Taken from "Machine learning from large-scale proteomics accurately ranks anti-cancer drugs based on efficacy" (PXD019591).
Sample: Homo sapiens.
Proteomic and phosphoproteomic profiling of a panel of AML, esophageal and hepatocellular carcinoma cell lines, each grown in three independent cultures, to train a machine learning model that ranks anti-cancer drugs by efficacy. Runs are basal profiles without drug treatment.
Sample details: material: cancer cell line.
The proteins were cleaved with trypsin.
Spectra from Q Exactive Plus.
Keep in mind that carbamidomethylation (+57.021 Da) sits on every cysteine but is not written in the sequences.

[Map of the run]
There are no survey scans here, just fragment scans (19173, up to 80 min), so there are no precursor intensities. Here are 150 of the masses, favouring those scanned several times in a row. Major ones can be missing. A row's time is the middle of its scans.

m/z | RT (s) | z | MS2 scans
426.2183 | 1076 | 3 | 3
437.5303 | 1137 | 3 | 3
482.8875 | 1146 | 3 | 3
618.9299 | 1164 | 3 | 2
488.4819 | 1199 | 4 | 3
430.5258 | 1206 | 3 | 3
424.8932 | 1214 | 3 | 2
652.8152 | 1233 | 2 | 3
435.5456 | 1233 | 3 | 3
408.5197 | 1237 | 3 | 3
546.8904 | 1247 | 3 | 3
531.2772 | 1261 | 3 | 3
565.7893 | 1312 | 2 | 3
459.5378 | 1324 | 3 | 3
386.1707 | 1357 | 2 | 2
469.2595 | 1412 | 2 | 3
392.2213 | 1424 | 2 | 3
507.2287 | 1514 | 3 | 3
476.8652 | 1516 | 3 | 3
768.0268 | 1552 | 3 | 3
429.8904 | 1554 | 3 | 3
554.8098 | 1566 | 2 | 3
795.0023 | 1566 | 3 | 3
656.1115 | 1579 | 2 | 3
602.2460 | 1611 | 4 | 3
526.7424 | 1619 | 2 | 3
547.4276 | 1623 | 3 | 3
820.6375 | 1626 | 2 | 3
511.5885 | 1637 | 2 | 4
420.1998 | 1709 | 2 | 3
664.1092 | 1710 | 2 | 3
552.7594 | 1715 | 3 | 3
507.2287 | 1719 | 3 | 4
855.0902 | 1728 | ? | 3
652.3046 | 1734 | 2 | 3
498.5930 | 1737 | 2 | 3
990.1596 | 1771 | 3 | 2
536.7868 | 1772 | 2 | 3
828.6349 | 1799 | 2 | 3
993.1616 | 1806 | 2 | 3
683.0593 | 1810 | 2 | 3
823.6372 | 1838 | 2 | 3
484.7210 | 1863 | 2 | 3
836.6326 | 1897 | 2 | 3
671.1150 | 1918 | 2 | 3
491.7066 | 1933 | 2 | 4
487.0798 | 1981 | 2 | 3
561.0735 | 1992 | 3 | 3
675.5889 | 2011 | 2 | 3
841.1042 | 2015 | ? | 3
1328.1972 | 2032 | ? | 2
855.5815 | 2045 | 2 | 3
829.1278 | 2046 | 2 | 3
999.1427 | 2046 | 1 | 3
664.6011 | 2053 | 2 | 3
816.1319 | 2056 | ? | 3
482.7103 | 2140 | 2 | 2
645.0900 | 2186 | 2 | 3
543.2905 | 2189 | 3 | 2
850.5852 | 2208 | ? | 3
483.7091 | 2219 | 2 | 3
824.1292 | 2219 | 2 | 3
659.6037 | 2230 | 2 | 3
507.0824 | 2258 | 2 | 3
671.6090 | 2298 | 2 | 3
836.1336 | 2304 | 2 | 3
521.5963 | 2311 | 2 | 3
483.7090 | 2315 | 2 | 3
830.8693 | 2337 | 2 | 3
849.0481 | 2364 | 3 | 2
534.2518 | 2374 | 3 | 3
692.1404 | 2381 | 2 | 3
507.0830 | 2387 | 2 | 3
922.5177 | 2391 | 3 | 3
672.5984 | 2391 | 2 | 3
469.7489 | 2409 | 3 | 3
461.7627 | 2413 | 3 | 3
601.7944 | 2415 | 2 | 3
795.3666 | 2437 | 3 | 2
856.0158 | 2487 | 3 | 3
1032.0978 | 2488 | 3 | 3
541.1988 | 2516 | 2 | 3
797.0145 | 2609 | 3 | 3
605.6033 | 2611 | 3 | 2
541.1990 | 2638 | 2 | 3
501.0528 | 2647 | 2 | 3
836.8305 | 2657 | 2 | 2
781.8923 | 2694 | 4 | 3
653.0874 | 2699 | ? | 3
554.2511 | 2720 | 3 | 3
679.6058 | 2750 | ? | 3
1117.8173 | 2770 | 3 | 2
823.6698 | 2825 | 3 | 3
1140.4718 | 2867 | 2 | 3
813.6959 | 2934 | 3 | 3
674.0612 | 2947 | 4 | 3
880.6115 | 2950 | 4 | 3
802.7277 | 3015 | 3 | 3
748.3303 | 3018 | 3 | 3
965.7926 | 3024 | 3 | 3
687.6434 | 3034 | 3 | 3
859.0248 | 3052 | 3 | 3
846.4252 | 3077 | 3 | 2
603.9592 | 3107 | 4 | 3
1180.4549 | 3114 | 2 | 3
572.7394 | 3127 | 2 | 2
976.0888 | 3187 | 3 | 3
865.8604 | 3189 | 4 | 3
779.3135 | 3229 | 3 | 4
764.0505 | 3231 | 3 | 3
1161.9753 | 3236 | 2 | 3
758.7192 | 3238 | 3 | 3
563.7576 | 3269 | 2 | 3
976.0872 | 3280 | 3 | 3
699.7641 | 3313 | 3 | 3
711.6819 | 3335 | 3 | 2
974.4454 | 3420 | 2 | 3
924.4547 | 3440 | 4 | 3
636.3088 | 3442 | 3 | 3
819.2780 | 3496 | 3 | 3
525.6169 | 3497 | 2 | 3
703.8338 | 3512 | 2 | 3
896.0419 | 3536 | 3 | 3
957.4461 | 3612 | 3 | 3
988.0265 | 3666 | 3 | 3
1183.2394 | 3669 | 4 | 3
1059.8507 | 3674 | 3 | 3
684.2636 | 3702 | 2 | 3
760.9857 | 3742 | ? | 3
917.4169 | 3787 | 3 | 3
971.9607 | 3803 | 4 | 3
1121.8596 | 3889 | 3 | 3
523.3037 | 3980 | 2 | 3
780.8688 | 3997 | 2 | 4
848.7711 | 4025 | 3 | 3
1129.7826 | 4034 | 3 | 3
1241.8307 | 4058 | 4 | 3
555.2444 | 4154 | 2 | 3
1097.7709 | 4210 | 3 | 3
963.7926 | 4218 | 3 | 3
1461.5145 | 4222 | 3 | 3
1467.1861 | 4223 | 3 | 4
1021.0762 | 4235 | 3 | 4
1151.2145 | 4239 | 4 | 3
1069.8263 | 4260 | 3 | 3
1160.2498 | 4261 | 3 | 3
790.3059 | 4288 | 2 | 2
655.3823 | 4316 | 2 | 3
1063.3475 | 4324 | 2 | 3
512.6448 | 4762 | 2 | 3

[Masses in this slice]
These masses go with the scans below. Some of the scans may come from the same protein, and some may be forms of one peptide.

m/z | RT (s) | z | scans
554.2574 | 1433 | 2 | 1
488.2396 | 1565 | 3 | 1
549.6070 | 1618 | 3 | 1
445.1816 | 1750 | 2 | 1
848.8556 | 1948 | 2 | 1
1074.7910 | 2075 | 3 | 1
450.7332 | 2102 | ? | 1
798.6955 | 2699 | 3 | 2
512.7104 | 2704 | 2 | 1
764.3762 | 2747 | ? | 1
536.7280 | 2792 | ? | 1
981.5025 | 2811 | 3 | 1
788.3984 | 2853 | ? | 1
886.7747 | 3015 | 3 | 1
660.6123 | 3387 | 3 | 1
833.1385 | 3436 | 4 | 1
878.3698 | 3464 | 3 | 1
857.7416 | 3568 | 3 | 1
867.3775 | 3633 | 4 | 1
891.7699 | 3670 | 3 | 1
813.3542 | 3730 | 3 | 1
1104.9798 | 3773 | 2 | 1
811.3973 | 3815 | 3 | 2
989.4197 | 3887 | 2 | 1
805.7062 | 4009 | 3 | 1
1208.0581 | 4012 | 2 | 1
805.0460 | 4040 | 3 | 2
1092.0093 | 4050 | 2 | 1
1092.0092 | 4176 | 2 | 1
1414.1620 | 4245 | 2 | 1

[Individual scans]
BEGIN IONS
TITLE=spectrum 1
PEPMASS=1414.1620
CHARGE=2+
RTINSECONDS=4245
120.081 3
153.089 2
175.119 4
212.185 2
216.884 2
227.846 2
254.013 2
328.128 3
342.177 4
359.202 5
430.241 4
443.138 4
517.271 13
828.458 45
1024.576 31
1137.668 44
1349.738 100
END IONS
Assignments: 120.081 [immonium F], 175.119 [y1+], 342.177 [y3-NH3+], 359.202 [y3+], 430.241 [y4+], 443.138 [b3+], 517.271 [y5+], 828.458 [y8+], 1024.576 [y10+], 1137.668 [y11+], 1349.738 [y13+]
Leading candidate: S[Phospho]QFFEQGSSDSVVPDLPVPTISAPSR (weak); SQFFEQGSSDS[Phospho]VVPDLPVPTISAPSR (very weak); SQFFEQGSS[Phospho]DSVVPDLPVPTISAPSR (very weak); SQFFEQGS[Phospho]SDSVVPDLPVPTISAPSR (very weak)

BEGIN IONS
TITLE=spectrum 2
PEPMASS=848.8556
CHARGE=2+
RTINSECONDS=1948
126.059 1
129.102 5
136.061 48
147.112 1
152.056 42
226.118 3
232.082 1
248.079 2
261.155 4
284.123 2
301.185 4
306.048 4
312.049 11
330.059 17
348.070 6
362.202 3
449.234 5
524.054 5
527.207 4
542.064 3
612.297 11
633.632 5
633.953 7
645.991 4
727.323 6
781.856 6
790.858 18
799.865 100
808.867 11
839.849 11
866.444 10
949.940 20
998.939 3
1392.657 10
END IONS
Assignments: 129.102 [y1-H2O+], 147.112 [y1+], 261.155 [y2+], 362.202 [y3+], 449.234 [y4+], 612.297 [y5+], 727.323 [y6+], 799.865 [parent-H3PO4++], 839.849 [parent-H2O++]
Leading candidate: S[Phospho]RSTTELDDYSTNK (weak); SRSTT[Phospho]ELDDYSTNK (very weak); SRS[Phospho]TTELDDYSTNK (very weak); SRST[Phospho]TELDDYSTNK (very weak)

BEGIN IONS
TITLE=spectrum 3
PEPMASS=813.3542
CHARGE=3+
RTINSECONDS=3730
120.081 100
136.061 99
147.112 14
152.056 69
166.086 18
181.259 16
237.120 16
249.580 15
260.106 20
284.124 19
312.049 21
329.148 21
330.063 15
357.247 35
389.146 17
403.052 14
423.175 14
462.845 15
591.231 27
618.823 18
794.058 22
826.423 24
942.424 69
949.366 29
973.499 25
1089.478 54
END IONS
Assignments: 120.081 [immonium F], 147.112 [y1+], 260.106 [b2+], 357.247 [y3+], 389.146 [b3+], 591.231 [b5+], 942.424 [y8+], 949.366 [b8+], 1089.478 [y9+]
Leading candidate: MQEAMTQEVSDVFSDTTT[Phospho]PIK (weak); MQEAMTQEVSDVFSDTT[Phospho]TPIK (very weak); MQEAMTQEVSDVFSDT[Phospho]TTPIK (very weak)

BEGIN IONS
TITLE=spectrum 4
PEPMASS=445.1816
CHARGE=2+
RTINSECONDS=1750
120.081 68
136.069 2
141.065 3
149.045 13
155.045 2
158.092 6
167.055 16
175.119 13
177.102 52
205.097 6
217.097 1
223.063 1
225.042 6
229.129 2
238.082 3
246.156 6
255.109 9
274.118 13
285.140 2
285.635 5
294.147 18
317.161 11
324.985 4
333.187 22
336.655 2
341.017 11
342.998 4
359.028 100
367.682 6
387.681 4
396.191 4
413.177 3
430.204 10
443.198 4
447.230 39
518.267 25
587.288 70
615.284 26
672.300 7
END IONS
Assignments: 120.081 [immonium F], 158.092 [y1-NH3+], 175.119 [y1+], 177.102 [a2+], 205.097 [b2+], 229.129 [y2-NH3+], 246.156 [y2+], 274.118 [b3-H3PO4+], 294.147 [y6-H3PO4++], 333.187 [y3+], 367.682 [y7-H3PO4++], 396.191 [parent-H3PO4++], 430.204 [y4-NH3+], 447.230 [y4+], 518.267 [y5+], 587.288 [y6-H3PO4+]
Leading candidate: GFS[Phospho]ANSAR (very strong)

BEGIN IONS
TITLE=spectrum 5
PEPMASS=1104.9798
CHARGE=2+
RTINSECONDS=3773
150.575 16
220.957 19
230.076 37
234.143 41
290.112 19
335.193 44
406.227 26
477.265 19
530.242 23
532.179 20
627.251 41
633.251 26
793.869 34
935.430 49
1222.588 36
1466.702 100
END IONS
Assignments: 234.143 [y2+], 335.193 [y3+], 406.227 [y4+], 477.265 [y5+], 935.430 [y9+], 1222.588 [y12+], 1466.702 [y14+]
Leading candidate: LPS[Phospho]PTS[Phospho]PFSSLSQDQAATSK (moderate); LPS[Phospho]PT[Phospho]SPFSSLSQDQAATSK (very weak); LPSPT[Phospho]S[Phospho]PFSSLSQDQAATSK (very weak)

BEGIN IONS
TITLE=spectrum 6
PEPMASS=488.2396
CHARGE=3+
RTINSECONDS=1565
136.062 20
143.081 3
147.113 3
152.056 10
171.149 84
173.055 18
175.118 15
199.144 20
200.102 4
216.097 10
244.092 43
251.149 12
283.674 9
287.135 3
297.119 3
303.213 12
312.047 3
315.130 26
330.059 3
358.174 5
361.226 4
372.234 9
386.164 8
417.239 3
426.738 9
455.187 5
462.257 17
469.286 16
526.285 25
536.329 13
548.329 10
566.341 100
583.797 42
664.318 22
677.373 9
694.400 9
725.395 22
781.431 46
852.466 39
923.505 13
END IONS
Assignments: none made
Leading candidate: no confident match

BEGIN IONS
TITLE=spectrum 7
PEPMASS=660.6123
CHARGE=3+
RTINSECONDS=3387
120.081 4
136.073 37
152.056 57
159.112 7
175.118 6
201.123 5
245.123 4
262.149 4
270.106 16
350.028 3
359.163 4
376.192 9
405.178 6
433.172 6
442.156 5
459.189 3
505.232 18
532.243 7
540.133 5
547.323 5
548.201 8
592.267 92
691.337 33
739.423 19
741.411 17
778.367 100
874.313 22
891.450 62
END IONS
Assignments: 136.073 [immonium Y], 175.118 [y1+], 201.123 [internal-LS], 245.123 [y2-NH3+], 262.149 [y2+], 270.106 [internal-PGD], 359.163 [y3-NH3+], 376.192 [y3+], 433.172 [internal-PGDY], 505.232 [y4+], 540.133 [b5-H2O+], 592.267 [y5+], 691.337 [y6+], 778.367 [y7+], 891.450 [y8+]
Leading candidate: DSSTS[Phospho]PGDYVLSVSENSR (weak); DS[Phospho]STSPGDYVLSVSENSR (very weak); DSS[Phospho]TSPGDYVLSVSENSR (very weak); DSST[Phospho]SPGDYVLSVSENSR (very weak)

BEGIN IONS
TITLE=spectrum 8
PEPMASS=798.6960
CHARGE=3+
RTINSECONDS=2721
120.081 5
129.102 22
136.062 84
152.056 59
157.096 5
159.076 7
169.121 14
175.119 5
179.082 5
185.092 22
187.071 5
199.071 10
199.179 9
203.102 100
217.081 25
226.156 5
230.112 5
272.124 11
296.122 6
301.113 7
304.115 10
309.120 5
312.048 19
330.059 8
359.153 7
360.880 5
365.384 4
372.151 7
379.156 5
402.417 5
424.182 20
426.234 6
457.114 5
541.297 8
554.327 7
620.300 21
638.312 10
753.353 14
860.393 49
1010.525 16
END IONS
Assignments: 129.102 [a2+], 157.096 [b2+], 185.092 [y2-H2O+], 203.102 [y2+], 230.112 [internal-SAA], 272.124 [b3+], 301.113 [internal-DAN], 304.115 [internal-SES], 359.153 [b4+], 372.151 [internal-DANA], 426.234 [internal-PVSAA], 541.297 [internal-PVSEK], 638.312 [b7-H3PO4+], 753.353 [b15++], 860.393 [b17++]
Leading candidate: VGDST[Phospho]PVSEKPVSAAVDANASESP (weak); VGDSTPVSEKPVS[Phospho]AAVDANASESP (very weak); VGDSTPVS[Phospho]EKPVSAAVDANASESP (very weak); VGDS[Phospho]TPVSEKPVSAAVDANASESP (very weak)

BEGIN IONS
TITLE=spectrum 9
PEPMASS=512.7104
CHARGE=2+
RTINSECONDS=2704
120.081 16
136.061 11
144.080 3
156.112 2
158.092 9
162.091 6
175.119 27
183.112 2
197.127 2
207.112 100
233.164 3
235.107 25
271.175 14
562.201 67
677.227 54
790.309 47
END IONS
Assignments: 120.081 [immonium F], 158.092 [y1-NH3+], 175.119 [y1+], 207.112 [a2+], 235.107 [b2+], 562.201 [y4+], 677.227 [y5+], 790.309 [y6+]
Leading candidate: SFLDSGY[Phospho]R (very strong)

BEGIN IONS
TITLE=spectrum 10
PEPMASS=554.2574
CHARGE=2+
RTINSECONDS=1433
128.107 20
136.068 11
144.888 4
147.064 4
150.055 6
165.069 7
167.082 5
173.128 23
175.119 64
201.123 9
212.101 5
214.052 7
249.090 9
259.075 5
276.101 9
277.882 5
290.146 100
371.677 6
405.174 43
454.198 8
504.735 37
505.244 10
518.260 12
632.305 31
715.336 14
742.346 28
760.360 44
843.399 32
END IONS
Assignments: 175.119 [y1+], 290.146 [y2+], 405.174 [y3+], 632.305 [b5+]
Leading candidate: [Gln->pyro-Glu]-QLLLT[Phospho]ADDR (strong)

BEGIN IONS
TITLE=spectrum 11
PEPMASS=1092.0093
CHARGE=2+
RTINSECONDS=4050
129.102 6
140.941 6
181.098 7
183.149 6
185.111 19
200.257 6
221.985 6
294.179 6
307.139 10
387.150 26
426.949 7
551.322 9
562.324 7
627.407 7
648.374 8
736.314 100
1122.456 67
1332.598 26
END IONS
Assignments: 387.150 [internal-DPSS], 627.407 [y6+], 736.314 [b8+], 1122.456 [b12+], 1332.598 [b14+]
Leading candidate: KSSSSSGDPSSDPLGS[Phospho]PTLLAL (weak)

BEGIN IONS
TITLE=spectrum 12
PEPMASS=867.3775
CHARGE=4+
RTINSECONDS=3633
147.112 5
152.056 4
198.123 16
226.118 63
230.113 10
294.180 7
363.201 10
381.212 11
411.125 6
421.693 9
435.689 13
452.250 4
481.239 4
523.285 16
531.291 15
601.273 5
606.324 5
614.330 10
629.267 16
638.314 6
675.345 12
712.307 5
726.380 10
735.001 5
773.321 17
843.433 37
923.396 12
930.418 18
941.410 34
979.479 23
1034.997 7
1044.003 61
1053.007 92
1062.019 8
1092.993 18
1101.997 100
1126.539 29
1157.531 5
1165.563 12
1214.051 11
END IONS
Assignments: 147.112 [y1+], 198.123 [internal-PQ-CO], 226.118 [internal-PQ], 230.113 [b2+], 294.180 [y2+], 363.201 [y3-H2O+], 381.212 [y3+], 411.125 [b3+], 452.250 [y4+], 523.285 [y5+], 606.324 [b6-H3PO4+], 629.267 [internal-PPVS[Phospho]PA], 638.314 [y6+], 726.380 [internal-PTEERL], 735.001 [y19+++], 773.321 [b7-H3PO4+], 930.418 [y8+], 941.410 [b9-H3PO4+], 1053.007 [y19-H3PO4++], 1092.993 [y19-H2O++], 1101.997 [y19++], 1126.539 [y10+], 1165.563 [y21-H3PO4++]
Leading candidate: TQT[Phospho]PPVS[Phospho]PAPQPTEERLPSS[Phospho]PVYEDAASFK (moderate); TQT[Phospho]PPVS[Phospho]PAPQPTEERLPS[Phospho]SPVYEDAASFK (very weak)

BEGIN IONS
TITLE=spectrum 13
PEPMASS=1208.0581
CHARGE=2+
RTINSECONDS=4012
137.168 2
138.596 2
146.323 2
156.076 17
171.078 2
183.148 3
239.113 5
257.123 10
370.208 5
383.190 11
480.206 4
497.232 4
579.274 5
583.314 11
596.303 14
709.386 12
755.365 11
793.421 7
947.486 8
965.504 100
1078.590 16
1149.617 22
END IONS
Assignments: 156.076 [y1+], 239.113 [y2-H2O+], 257.123 [y2+], 370.208 [y3+], 383.190 [internal-PLGD], 497.232 [internal-PLGDN], 583.314 [y5+], 596.303 [internal-PLGDNV], 755.365 [y7+], 947.486 [y9-H2O+], 965.504 [y9+], 1078.590 [y10+], 1149.617 [y11+]
Leading candidate: GPLTSGS[Phospho]DEENVALPLGDNVLTH (very weak); GPLTS[Phospho]GSDEENVALPLGDNVLTH (very weak); GPLT[Phospho]SGSDEENVALPLGDNVLTH (very weak)

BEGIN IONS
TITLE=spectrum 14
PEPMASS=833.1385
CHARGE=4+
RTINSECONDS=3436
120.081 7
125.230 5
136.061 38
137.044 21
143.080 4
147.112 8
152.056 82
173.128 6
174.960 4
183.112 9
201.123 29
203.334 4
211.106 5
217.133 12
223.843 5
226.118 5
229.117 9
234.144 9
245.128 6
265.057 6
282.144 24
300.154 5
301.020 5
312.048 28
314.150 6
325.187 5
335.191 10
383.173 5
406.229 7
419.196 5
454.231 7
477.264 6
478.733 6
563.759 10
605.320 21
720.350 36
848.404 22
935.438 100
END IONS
Assignments: 120.081 [immonium F], 143.080 [internal-AA], 147.112 [y1+], 201.123 [a2+], 211.106 [b2-H2O+], 217.133 [internal-PF-CO], 229.117 [b2+], 234.144 [y2+], 245.128 [internal-PF], 265.057 [internal-PS[Phospho]], 282.144 [b3-H2O+], 300.154 [b3+], 335.191 [y3+], 406.229 [y4+], 454.231 [b5-H2O+], 477.264 [y5+], 605.320 [y6+], 720.350 [y7+], 848.404 [y8+], 935.438 [y9+]
Leading candidate: EVAATEEDVTRLPS[Phospho]PTSPFSSLSQDQAATSK (very weak); EVAATEEDVTRLPSPTS[Phospho]PFSSLSQDQAATSK (very weak); EVAATEEDVTRLPSPTSPFS[Phospho]SLSQDQAATSK (very weak)

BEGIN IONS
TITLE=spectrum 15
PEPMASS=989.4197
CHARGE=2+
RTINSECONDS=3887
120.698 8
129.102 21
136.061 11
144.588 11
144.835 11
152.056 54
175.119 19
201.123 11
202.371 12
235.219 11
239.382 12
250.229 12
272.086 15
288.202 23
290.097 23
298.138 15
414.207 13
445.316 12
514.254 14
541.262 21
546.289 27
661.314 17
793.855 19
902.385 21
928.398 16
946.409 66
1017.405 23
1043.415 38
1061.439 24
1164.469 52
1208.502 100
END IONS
Assignments: none made
Leading candidate: none found

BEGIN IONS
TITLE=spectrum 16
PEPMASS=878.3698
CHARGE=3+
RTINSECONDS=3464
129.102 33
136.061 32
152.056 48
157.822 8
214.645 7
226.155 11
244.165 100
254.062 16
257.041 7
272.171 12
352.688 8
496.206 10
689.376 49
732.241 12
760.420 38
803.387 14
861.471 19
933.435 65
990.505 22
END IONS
Assignments: 129.102 [y1-H2O+], 226.155 [y2-H2O+], 244.165 [y2+], 689.376 [y7+], 760.420 [y8+], 803.387 [b7-H3PO4+], 861.471 [y9+], 990.505 [y10+]
Leading candidate: SFS[Phospho]KEELMS[Phospho]SDLEETAGSTSIPK (very weak); SFS[Phospho]KEELMSS[Phospho]DLEETAGSTSIPK (very weak); S[Phospho]FSKEELMSS[Phospho]DLEETAGSTSIPK (very weak); S[Phospho]FSKEELMS[Phospho]SDLEETAGSTSIPK (very weak)

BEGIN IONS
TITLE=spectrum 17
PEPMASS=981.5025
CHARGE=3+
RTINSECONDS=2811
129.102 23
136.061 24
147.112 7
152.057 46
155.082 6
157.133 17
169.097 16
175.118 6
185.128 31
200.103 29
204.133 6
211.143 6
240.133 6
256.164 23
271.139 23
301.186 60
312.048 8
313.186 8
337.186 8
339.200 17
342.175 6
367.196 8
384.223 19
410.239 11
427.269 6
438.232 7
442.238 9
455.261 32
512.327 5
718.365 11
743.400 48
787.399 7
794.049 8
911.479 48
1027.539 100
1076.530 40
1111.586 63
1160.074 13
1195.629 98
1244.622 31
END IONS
Assignments: 129.102 [y1-H2O+], 147.112 [y1+], 155.082 [internal-PG], 157.133 [a2+], 169.097 [internal-AP], 185.128 [b2+], 200.103 [internal-AQ], 211.143 [internal-PL], 240.133 [internal-APA], 256.164 [b3+], 271.139 [internal-AQA], 313.186 [internal-LAQ], 337.186 [internal-APAP], 342.175 [internal-GNVA], 367.196 [b4-NH3+], 384.223 [b4+], 438.232 [b5-NH3+], 455.261 [b5+], 743.400 [y8+], 1027.539 [y22-H3PO4++], 1076.530 [y22++], 1111.586 [y24-H3PO4++], 1195.629 [y26-H3PO4++], 1244.622 [y26++]
Leading candidate: ALAQAPAPAPGPAQGPLPMKS[Phospho]PAPGNVAASK (strong)

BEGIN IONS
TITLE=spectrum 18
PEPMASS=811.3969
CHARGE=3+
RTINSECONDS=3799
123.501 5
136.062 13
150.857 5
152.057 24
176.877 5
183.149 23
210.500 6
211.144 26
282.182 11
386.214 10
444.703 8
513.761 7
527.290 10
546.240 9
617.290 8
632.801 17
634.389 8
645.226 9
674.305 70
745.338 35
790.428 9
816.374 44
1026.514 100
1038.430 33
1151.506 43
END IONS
Assignments: 183.149 [internal-PL-CO], 211.144 [internal-PL], 282.182 [internal-PAL], 386.214 [y4+], 513.761 [y11++], 546.240 [y5+], 617.290 [y6+], 645.226 [internal-PPGS[Phospho]PE], 674.305 [y7+], 745.338 [y8+], 816.374 [y9+], 1026.514 [y11+], 1038.430 [b11+], 1151.506 [b12+]
Leading candidate: GAPPGS[Phospho]PEPPALLAAPLAAGACPGGR (strong)

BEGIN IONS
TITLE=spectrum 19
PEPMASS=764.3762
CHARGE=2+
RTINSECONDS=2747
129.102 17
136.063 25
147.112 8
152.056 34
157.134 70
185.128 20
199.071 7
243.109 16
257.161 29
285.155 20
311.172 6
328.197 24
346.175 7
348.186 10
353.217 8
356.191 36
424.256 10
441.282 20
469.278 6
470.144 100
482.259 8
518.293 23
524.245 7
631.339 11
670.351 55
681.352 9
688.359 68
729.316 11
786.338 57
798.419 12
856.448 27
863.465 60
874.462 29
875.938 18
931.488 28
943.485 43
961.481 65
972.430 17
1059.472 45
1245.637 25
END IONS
Assignments: 129.102 [y1-H2O+], 147.112 [y1+], 157.134 [a2+], 185.128 [b2+], 285.155 [internal-IGGG], 328.197 [a5+], 356.191 [b5+], 441.282 [a6+], 469.278 [b6+], 631.339 [y7-H3PO4+], 688.359 [y8-H3PO4+], 729.316 [y7+], 786.338 [y8+], 856.448 [b11+], 874.462 [y10-H3PO4+], 961.481 [y11-H3PO4+], 972.430 [y10+], 1059.472 [y11+], 1245.637 [y15-H3PO4+]
Leading candidate: AIGGGLSSVGGGSS[Phospho]TIK (weak); AIGGGLSSVGGGS[Phospho]STIK (very weak); AIGGGLSSVGGGSST[Phospho]IK (very weak)

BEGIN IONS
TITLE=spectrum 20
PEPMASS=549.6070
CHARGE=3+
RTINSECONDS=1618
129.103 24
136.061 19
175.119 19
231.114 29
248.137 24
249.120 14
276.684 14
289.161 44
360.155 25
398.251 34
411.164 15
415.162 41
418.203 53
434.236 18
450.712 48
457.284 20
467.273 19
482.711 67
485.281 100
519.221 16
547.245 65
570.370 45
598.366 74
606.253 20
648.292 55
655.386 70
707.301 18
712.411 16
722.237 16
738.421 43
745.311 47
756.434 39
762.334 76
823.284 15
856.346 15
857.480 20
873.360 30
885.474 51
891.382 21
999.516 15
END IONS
Assignments: 175.119 [y1+], 289.161 [y2+], 398.251 [b3+], 418.203 [y3+], 434.236 [b8-H2O++], 457.284 [a4+], 467.273 [b4-H2O+], 485.281 [b4+], 547.245 [y4+], 570.370 [a5+], 598.366 [b5+], 648.292 [y5+], 655.386 [b6+], 738.421 [b7-H2O+], 745.311 [y6-NH3+], 756.434 [b7+], 762.334 [y6+], 857.480 [a8+], 873.360 [y7-H2O+], 885.474 [b8+], 891.382 [y7+], 999.516 [b9+]
Leading candidate: RLQSIGTENTEENR (very strong)

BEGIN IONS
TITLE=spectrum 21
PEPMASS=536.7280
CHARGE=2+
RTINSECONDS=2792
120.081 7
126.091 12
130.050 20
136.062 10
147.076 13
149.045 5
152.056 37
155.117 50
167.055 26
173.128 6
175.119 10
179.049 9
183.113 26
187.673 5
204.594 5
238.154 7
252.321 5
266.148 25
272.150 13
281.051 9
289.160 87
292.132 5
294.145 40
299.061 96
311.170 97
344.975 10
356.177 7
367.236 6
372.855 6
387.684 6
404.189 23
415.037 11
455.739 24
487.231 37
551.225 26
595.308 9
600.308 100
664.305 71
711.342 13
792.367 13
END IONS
Assignments: 175.119 [y1+], 183.113 [b2-H3PO4+], 289.160 [y2+], 311.170 [b3-H3PO4+], 387.684 [y6-H2O++], 404.189 [y3+], 551.225 [y4+], 600.308 [y5-CH4SO+], 664.305 [y5+], 792.367 [y6+]
Leading candidate: S[Phospho]LQLM[Oxidation]DNR (very strong)

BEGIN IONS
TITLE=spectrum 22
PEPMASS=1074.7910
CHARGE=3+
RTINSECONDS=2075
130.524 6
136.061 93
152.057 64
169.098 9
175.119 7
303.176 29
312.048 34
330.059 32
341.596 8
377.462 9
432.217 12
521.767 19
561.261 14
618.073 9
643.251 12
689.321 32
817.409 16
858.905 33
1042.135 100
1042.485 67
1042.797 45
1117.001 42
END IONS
Assignments: 169.098 [b2+], 175.119 [y1+], 303.176 [y2+], 432.217 [y3+], 521.767 [y8++], 561.261 [y4+], 643.251 [b6+], 689.321 [y5+], 817.409 [y6+], 1042.135 [parent-H3PO4+++]
Leading candidate: APSEEELHGDQTDFGQGSQS[Phospho]PQKQEEQR (weak); APSEEELHGDQTDFGQGS[Phospho]QSPQKQEEQR (very weak); APSEEELHGDQT[Phospho]DFGQGSQSPQKQEEQR (very weak); APS[Phospho]EEELHGDQTDFGQGSQSPQKQEEQR (very weak)

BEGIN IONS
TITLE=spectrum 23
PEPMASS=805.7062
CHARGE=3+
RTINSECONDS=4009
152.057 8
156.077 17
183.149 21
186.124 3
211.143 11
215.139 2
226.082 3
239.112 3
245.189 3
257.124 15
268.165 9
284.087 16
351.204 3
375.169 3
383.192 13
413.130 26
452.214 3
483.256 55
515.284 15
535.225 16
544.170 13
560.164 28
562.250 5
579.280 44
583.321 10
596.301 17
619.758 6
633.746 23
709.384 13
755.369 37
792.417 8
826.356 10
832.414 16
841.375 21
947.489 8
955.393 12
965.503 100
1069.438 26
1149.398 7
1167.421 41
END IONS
Assignments: 156.077 [y1+], 183.149 [internal-PL-CO], 211.143 [internal-PL], 215.139 [internal-LT], 239.112 [y2-H2O+], 257.124 [y2+], 268.165 [b3+], 351.204 [b4-H2O+], 383.192 [internal-PLGD], 483.256 [y9++], 583.321 [y5+], 596.301 [internal-PLGDNV], 755.369 [y7+], 826.356 [b9-H3PO4+], 947.489 [y9-H2O+], 955.393 [b10-H3PO4+], 965.503 [y9+], 1069.438 [b11-H3PO4+], 1167.421 [b11+]
Leading candidate: GPLTS[Phospho]GSDEENVALPLGDNVLTH (very weak); GPLTSGS[Phospho]DEENVALPLGDNVLTH (very weak); GPLT[Phospho]SGSDEENVALPLGDNVLTH (very weak)

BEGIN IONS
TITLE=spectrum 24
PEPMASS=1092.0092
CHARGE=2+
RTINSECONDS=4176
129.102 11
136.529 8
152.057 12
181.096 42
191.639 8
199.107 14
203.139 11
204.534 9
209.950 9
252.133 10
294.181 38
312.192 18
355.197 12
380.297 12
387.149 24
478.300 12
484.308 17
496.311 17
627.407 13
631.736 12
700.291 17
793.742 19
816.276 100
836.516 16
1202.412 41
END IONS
Assignments: 199.107 [b2-NH3+], 203.139 [y2+], 294.181 [internal-PTL-H2O], 312.192 [internal-PTL], 355.197 [internal-PLGS], 387.149 [internal-DPSS], 496.311 [internal-PTLLA], 627.407 [y6+], 816.276 [b8+], 1202.412 [b12+]
Leading candidate: KSS[Phospho]SSSGDPSSDPLGSPTLLAL (very weak); KS[Phospho]SSSSGDPSSDPLGSPTLLAL (very weak); KSSSSS[Phospho]GDPSSDPLGSPTLLAL (very weak); KSSSS[Phospho]SGDPSSDPLGSPTLLAL (very weak)

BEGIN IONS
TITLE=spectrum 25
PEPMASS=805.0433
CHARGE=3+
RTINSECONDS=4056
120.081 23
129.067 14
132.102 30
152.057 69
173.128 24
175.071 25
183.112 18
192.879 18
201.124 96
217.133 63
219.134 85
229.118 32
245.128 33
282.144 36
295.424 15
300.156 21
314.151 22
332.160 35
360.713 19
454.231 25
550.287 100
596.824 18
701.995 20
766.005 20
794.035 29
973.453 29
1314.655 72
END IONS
Assignments: 120.081 [immonium F], 132.102 [y1+], 175.071 [internal-SS], 201.124 [a2+], 217.133 [internal-PF-CO], 219.134 [y2+], 229.118 [b2+], 245.128 [internal-PF], 282.144 [b3-H2O+], 300.156 [b3+], 314.151 [internal-SPF-H2O], 332.160 [internal-SPF], 454.231 [b5-H2O+], 550.287 [y5+], 1314.655 [b12+]
Leading candidate: EVAATEEDVTRLPS[Phospho]PTSPFSSL (weak); EVAATEEDVTRLPSPTS[Phospho]PFSSL (very weak)

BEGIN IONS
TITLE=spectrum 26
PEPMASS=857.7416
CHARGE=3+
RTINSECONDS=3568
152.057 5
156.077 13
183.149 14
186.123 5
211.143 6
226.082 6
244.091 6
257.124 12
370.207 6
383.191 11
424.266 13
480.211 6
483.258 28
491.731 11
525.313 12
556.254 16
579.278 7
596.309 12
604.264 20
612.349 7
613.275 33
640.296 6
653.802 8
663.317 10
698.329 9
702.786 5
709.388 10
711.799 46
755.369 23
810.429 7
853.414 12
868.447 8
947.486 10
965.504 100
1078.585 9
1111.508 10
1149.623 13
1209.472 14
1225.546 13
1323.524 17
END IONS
Assignments: 156.077 [y1+], 183.149 [internal-PL-CO], 211.143 [internal-PL], 226.082 [internal-EN-H2O], 244.091 [internal-EN], 257.124 [y2+], 370.207 [y3+], 383.191 [internal-PLGD], 424.266 [b4+], 483.258 [y9++], 491.731 [b10-H3PO4++], 525.313 [b5+], 556.254 [b11-H3PO4++], 612.349 [b6+], 613.275 [b12-H3PO4++], 698.329 [b14-H3PO4++], 702.786 [b13-H2O++], 711.799 [b13++], 755.369 [y7+], 853.414 [b9-H3PO4+], 868.447 [y8+], 947.486 [y9-H2O+], 965.504 [y9+], 1078.585 [y10+], 1111.508 [b11-H3PO4+], 1149.623 [y11+], 1209.472 [b11+], 1225.546 [b12-H3PO4+], 1323.524 [b12+]
Leading candidate: RGPLTSGS[Phospho]DEENVALPLGDNVLTH (strong); RGPLTS[Phospho]GSDEENVALPLGDNVLTH (very weak)

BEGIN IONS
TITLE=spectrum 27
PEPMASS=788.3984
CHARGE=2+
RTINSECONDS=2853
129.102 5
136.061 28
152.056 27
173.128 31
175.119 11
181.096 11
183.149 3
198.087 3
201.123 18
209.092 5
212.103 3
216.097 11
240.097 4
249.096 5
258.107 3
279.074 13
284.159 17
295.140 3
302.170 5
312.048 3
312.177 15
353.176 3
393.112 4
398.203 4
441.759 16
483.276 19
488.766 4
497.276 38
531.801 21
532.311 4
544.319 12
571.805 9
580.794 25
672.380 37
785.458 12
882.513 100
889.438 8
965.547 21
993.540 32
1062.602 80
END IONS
Assignments: 173.128 [a2+], 175.119 [y1+], 198.087 [internal-TN-H2O], 201.123 [b2+], 212.103 [internal-NP], 216.097 [internal-TN], 279.074 [internal-PT[Phospho]], 284.159 [b3-H2O+], 302.170 [b3+], 398.203 [b4-H2O+], 441.759 [y7++], 483.276 [y8-H3PO4++], 531.801 [y9-H3PO4++], 544.319 [y4+], 580.794 [y9++], 672.380 [y5+], 785.458 [y6+], 882.513 [y7+], 965.547 [y8-H3PO4+], 1062.602 [y9-H3PO4+]
Leading candidate: SLTNPT[Phospho]PIQQQLR (very strong)

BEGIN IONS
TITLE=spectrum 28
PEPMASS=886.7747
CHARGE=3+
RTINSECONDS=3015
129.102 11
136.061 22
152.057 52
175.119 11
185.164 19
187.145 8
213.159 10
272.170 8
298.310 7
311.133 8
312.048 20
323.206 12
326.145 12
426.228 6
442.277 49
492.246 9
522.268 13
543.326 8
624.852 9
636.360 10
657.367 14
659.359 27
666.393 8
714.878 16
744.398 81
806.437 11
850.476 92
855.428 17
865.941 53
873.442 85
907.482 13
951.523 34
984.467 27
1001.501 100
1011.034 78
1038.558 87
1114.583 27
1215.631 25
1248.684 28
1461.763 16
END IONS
Assignments: 175.119 [y1+], 323.206 [internal-PPK], 326.145 [b4-H3PO4+], 442.277 [y4+], 492.246 [y9-H2O++], 543.326 [y5+], 657.367 [y6+], 744.398 [y7+], 855.428 [y8-H2O+], 873.442 [y8+], 984.467 [y9-NH3+], 1001.501 [y9+], 1011.034 [y19++], 1114.583 [y10+], 1215.631 [y11+]
Leading candidate: ANS[Phospho]ALTPPKPESGLTLQESNTPGLR (weak); ANSALT[Phospho]PPKPESGLTLQESNTPGLR (very weak)

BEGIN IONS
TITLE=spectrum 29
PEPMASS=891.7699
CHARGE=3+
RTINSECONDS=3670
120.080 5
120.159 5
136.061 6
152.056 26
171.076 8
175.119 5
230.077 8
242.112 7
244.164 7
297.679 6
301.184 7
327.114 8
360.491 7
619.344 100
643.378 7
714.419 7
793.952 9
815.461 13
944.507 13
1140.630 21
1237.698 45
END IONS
Assignments: 175.119 [y1+], 619.344 [y11++], 643.378 [y5+], 714.419 [y6+], 815.461 [y7+], 944.507 [y8+], 1140.630 [y10+], 1237.698 [y11+]
Leading candidate: VQLSES[Phospho]PASLPSCPPVETALINQR (weak); VQLSESPAS[Phospho]LPSCPPVETALINQR (very weak); VQLS[Phospho]ESPASLPSCPPVETALINQR (very weak)

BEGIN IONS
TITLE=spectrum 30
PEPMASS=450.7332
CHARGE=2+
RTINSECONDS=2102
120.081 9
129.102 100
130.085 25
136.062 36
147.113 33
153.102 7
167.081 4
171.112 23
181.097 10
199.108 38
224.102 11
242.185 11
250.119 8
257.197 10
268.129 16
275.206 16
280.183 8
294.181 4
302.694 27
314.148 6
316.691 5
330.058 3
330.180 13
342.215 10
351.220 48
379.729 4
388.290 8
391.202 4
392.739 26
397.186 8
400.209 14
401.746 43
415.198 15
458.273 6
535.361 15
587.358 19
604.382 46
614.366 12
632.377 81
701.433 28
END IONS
Assignments: 120.081 [immonium F], 129.102 [y1-H2O+], 130.085 [y1-NH3+], 147.113 [y1+], 171.112 [a2+], 181.097 [b2-H2O+], 199.108 [b2+], 242.185 [internal-LK], 257.197 [y2-H2O+], 268.129 [b3-H3PO4+], 275.206 [y2+], 302.694 [y5-H3PO4++], 351.220 [y6-H3PO4++], 388.290 [y3+], 391.202 [y6-H2O++], 400.209 [y6++], 401.746 [parent-H3PO4++], 415.198 [b4-H3PO4+], 535.361 [y4+], 604.382 [y5-H3PO4+], 701.433 [y6-H3PO4+]
Leading candidate: TPS[Phospho]FLKK (very strong)

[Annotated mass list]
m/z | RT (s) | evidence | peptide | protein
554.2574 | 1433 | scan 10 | [Gln->pyro-Glu]-QLLLT[Phospho]ADDR | ALDOA
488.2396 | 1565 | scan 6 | unknown | -
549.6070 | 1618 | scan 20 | RLQSIGTENTEENR | ALDOA
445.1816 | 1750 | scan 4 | GFS[Phospho]ANSAR | KRT6A (or a close relative), a contaminant
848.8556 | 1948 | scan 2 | S[Phospho]RSTTELDDYSTNK (site uncertain) | LMO7
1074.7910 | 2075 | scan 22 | APSEEELHGDQTDFGQGSQS[Phospho]PQKQEEQR (site uncertain) | SSH3
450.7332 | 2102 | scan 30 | TPS[Phospho]FLKK | ADD1 (or a close relative)
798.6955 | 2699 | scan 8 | VGDST[Phospho]PVSEKPVSAAVDANASESP (site uncertain) | GORASP2
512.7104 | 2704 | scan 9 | SFLDSGY[Phospho]R | VCL
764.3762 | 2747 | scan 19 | AIGGGLSSVGGGSS[Phospho]TIK (site uncertain) | KRT6A (or a close relative), a contaminant
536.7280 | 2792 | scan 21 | S[Phospho]LQLM[Oxidation]DNR | DOCK5
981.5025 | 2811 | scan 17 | ALAQAPAPAPGPAQGPLPMKS[Phospho]PAPGNVAASK | SARG
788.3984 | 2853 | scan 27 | SLTNPT[Phospho]PIQQQLR | RASAL2
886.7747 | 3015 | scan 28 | ANS[Phospho]ALTPPKPESGLTLQESNTPGLR (site uncertain) | SARG
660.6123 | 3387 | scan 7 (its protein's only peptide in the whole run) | DSSTS[Phospho]PGDYVLSVSENSR (site uncertain) | CRK (rests on one peptide)
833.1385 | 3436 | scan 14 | EVAATEEDVTRLPS[Phospho]PTSPFSSLSQDQAATSK (only a guess) | LMO7, if the peptide is right
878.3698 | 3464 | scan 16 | SFS[Phospho]KEELMS[Phospho]SDLEETAGSTSIPK (site uncertain) | NOP56
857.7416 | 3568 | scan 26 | RGPLTSGS[Phospho]DEENVALPLGDNVLTH (site uncertain) | DYNC1LI2
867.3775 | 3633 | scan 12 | TQT[Phospho]PPVS[Phospho]PAPQPTEERLPSS[Phospho]PVYEDAASFK (site uncertain) | CTTN
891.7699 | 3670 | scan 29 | VQLSES[Phospho]PASLPSCPPVETALINQR (site uncertain) | ATG2A
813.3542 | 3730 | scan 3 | MQEAMTQEVSDVFSDTTT[Phospho]PIK (site uncertain) | VCL
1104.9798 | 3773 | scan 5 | LPS[Phospho]PTS[Phospho]PFSSLSQDQAATSK (site uncertain) | LMO7
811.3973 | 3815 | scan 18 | GAPPGS[Phospho]PEPPALLAAPLAAGACPGGR | MTCL1
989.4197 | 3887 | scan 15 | unknown | -
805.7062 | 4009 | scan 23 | GPLTS[Phospho]GSDEENVALPLGDNVLTH (site uncertain) | DYNC1LI2
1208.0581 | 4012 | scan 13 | GPLTSGS[Phospho]DEENVALPLGDNVLTH (site uncertain) | DYNC1LI2
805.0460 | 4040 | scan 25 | EVAATEEDVTRLPS[Phospho]PTSPFSSL (site uncertain) | LMO7
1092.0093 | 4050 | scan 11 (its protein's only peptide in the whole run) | KSSSSSGDPSSDPLGS[Phospho]PTLLAL (uncertain) | FOSL1, if the peptide is right (rests on one peptide)
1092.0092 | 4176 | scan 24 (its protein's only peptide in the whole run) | KSS[Phospho]SSSGDPSSDPLGSPTLLAL (only a guess) | FOSL1, if the peptide is right (rests on one peptide)
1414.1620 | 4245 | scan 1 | S[Phospho]QFFEQGSSDSVVPDLPVPTISAPSR (site uncertain) | LMO7

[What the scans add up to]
- Scans 1, 2, 5 and 25: 4 peptides of LIM domain only protein 7 (LMO7, Q8WWI1). These scans cover residues 975-1005, 1197-1222 and 1421-1434 of its 1683 residues. Scan 14 may belong here too.
- Scans 3 and 9: 2 peptides of Vinculin (VCL, P18206). These scans cover residues 587-607 and 816-823 of its 1134 residues.
- Scans 4 and 19: 2 peptides of Keratin, type II cytoskeletal 6A (KRT6A, P02538), a common contaminant. These scans cover residues 17-24 and 534-550 of its 564 residues. Each could also come from a close relative.
- Scans 10 and 20: 2 peptides of Fructose-bisphosphate aldolase A (ALDOA, P04075). These scans cover residues 43-56 and 61-69 of its 364 residues.
- Scans 13, 23 and 26: 2 peptides of Cytoplasmic dynein 1 light intermediate chain 2 (DYNC1LI2, O43237). These scans cover residues 198-221 of its 492 residues.
- Scans 17 and 28: 2 peptides of Specifically androgen-regulated gene protein (SARG, Q9BW04). These scans cover residues 409-439 and 451-475 of its 601 residues.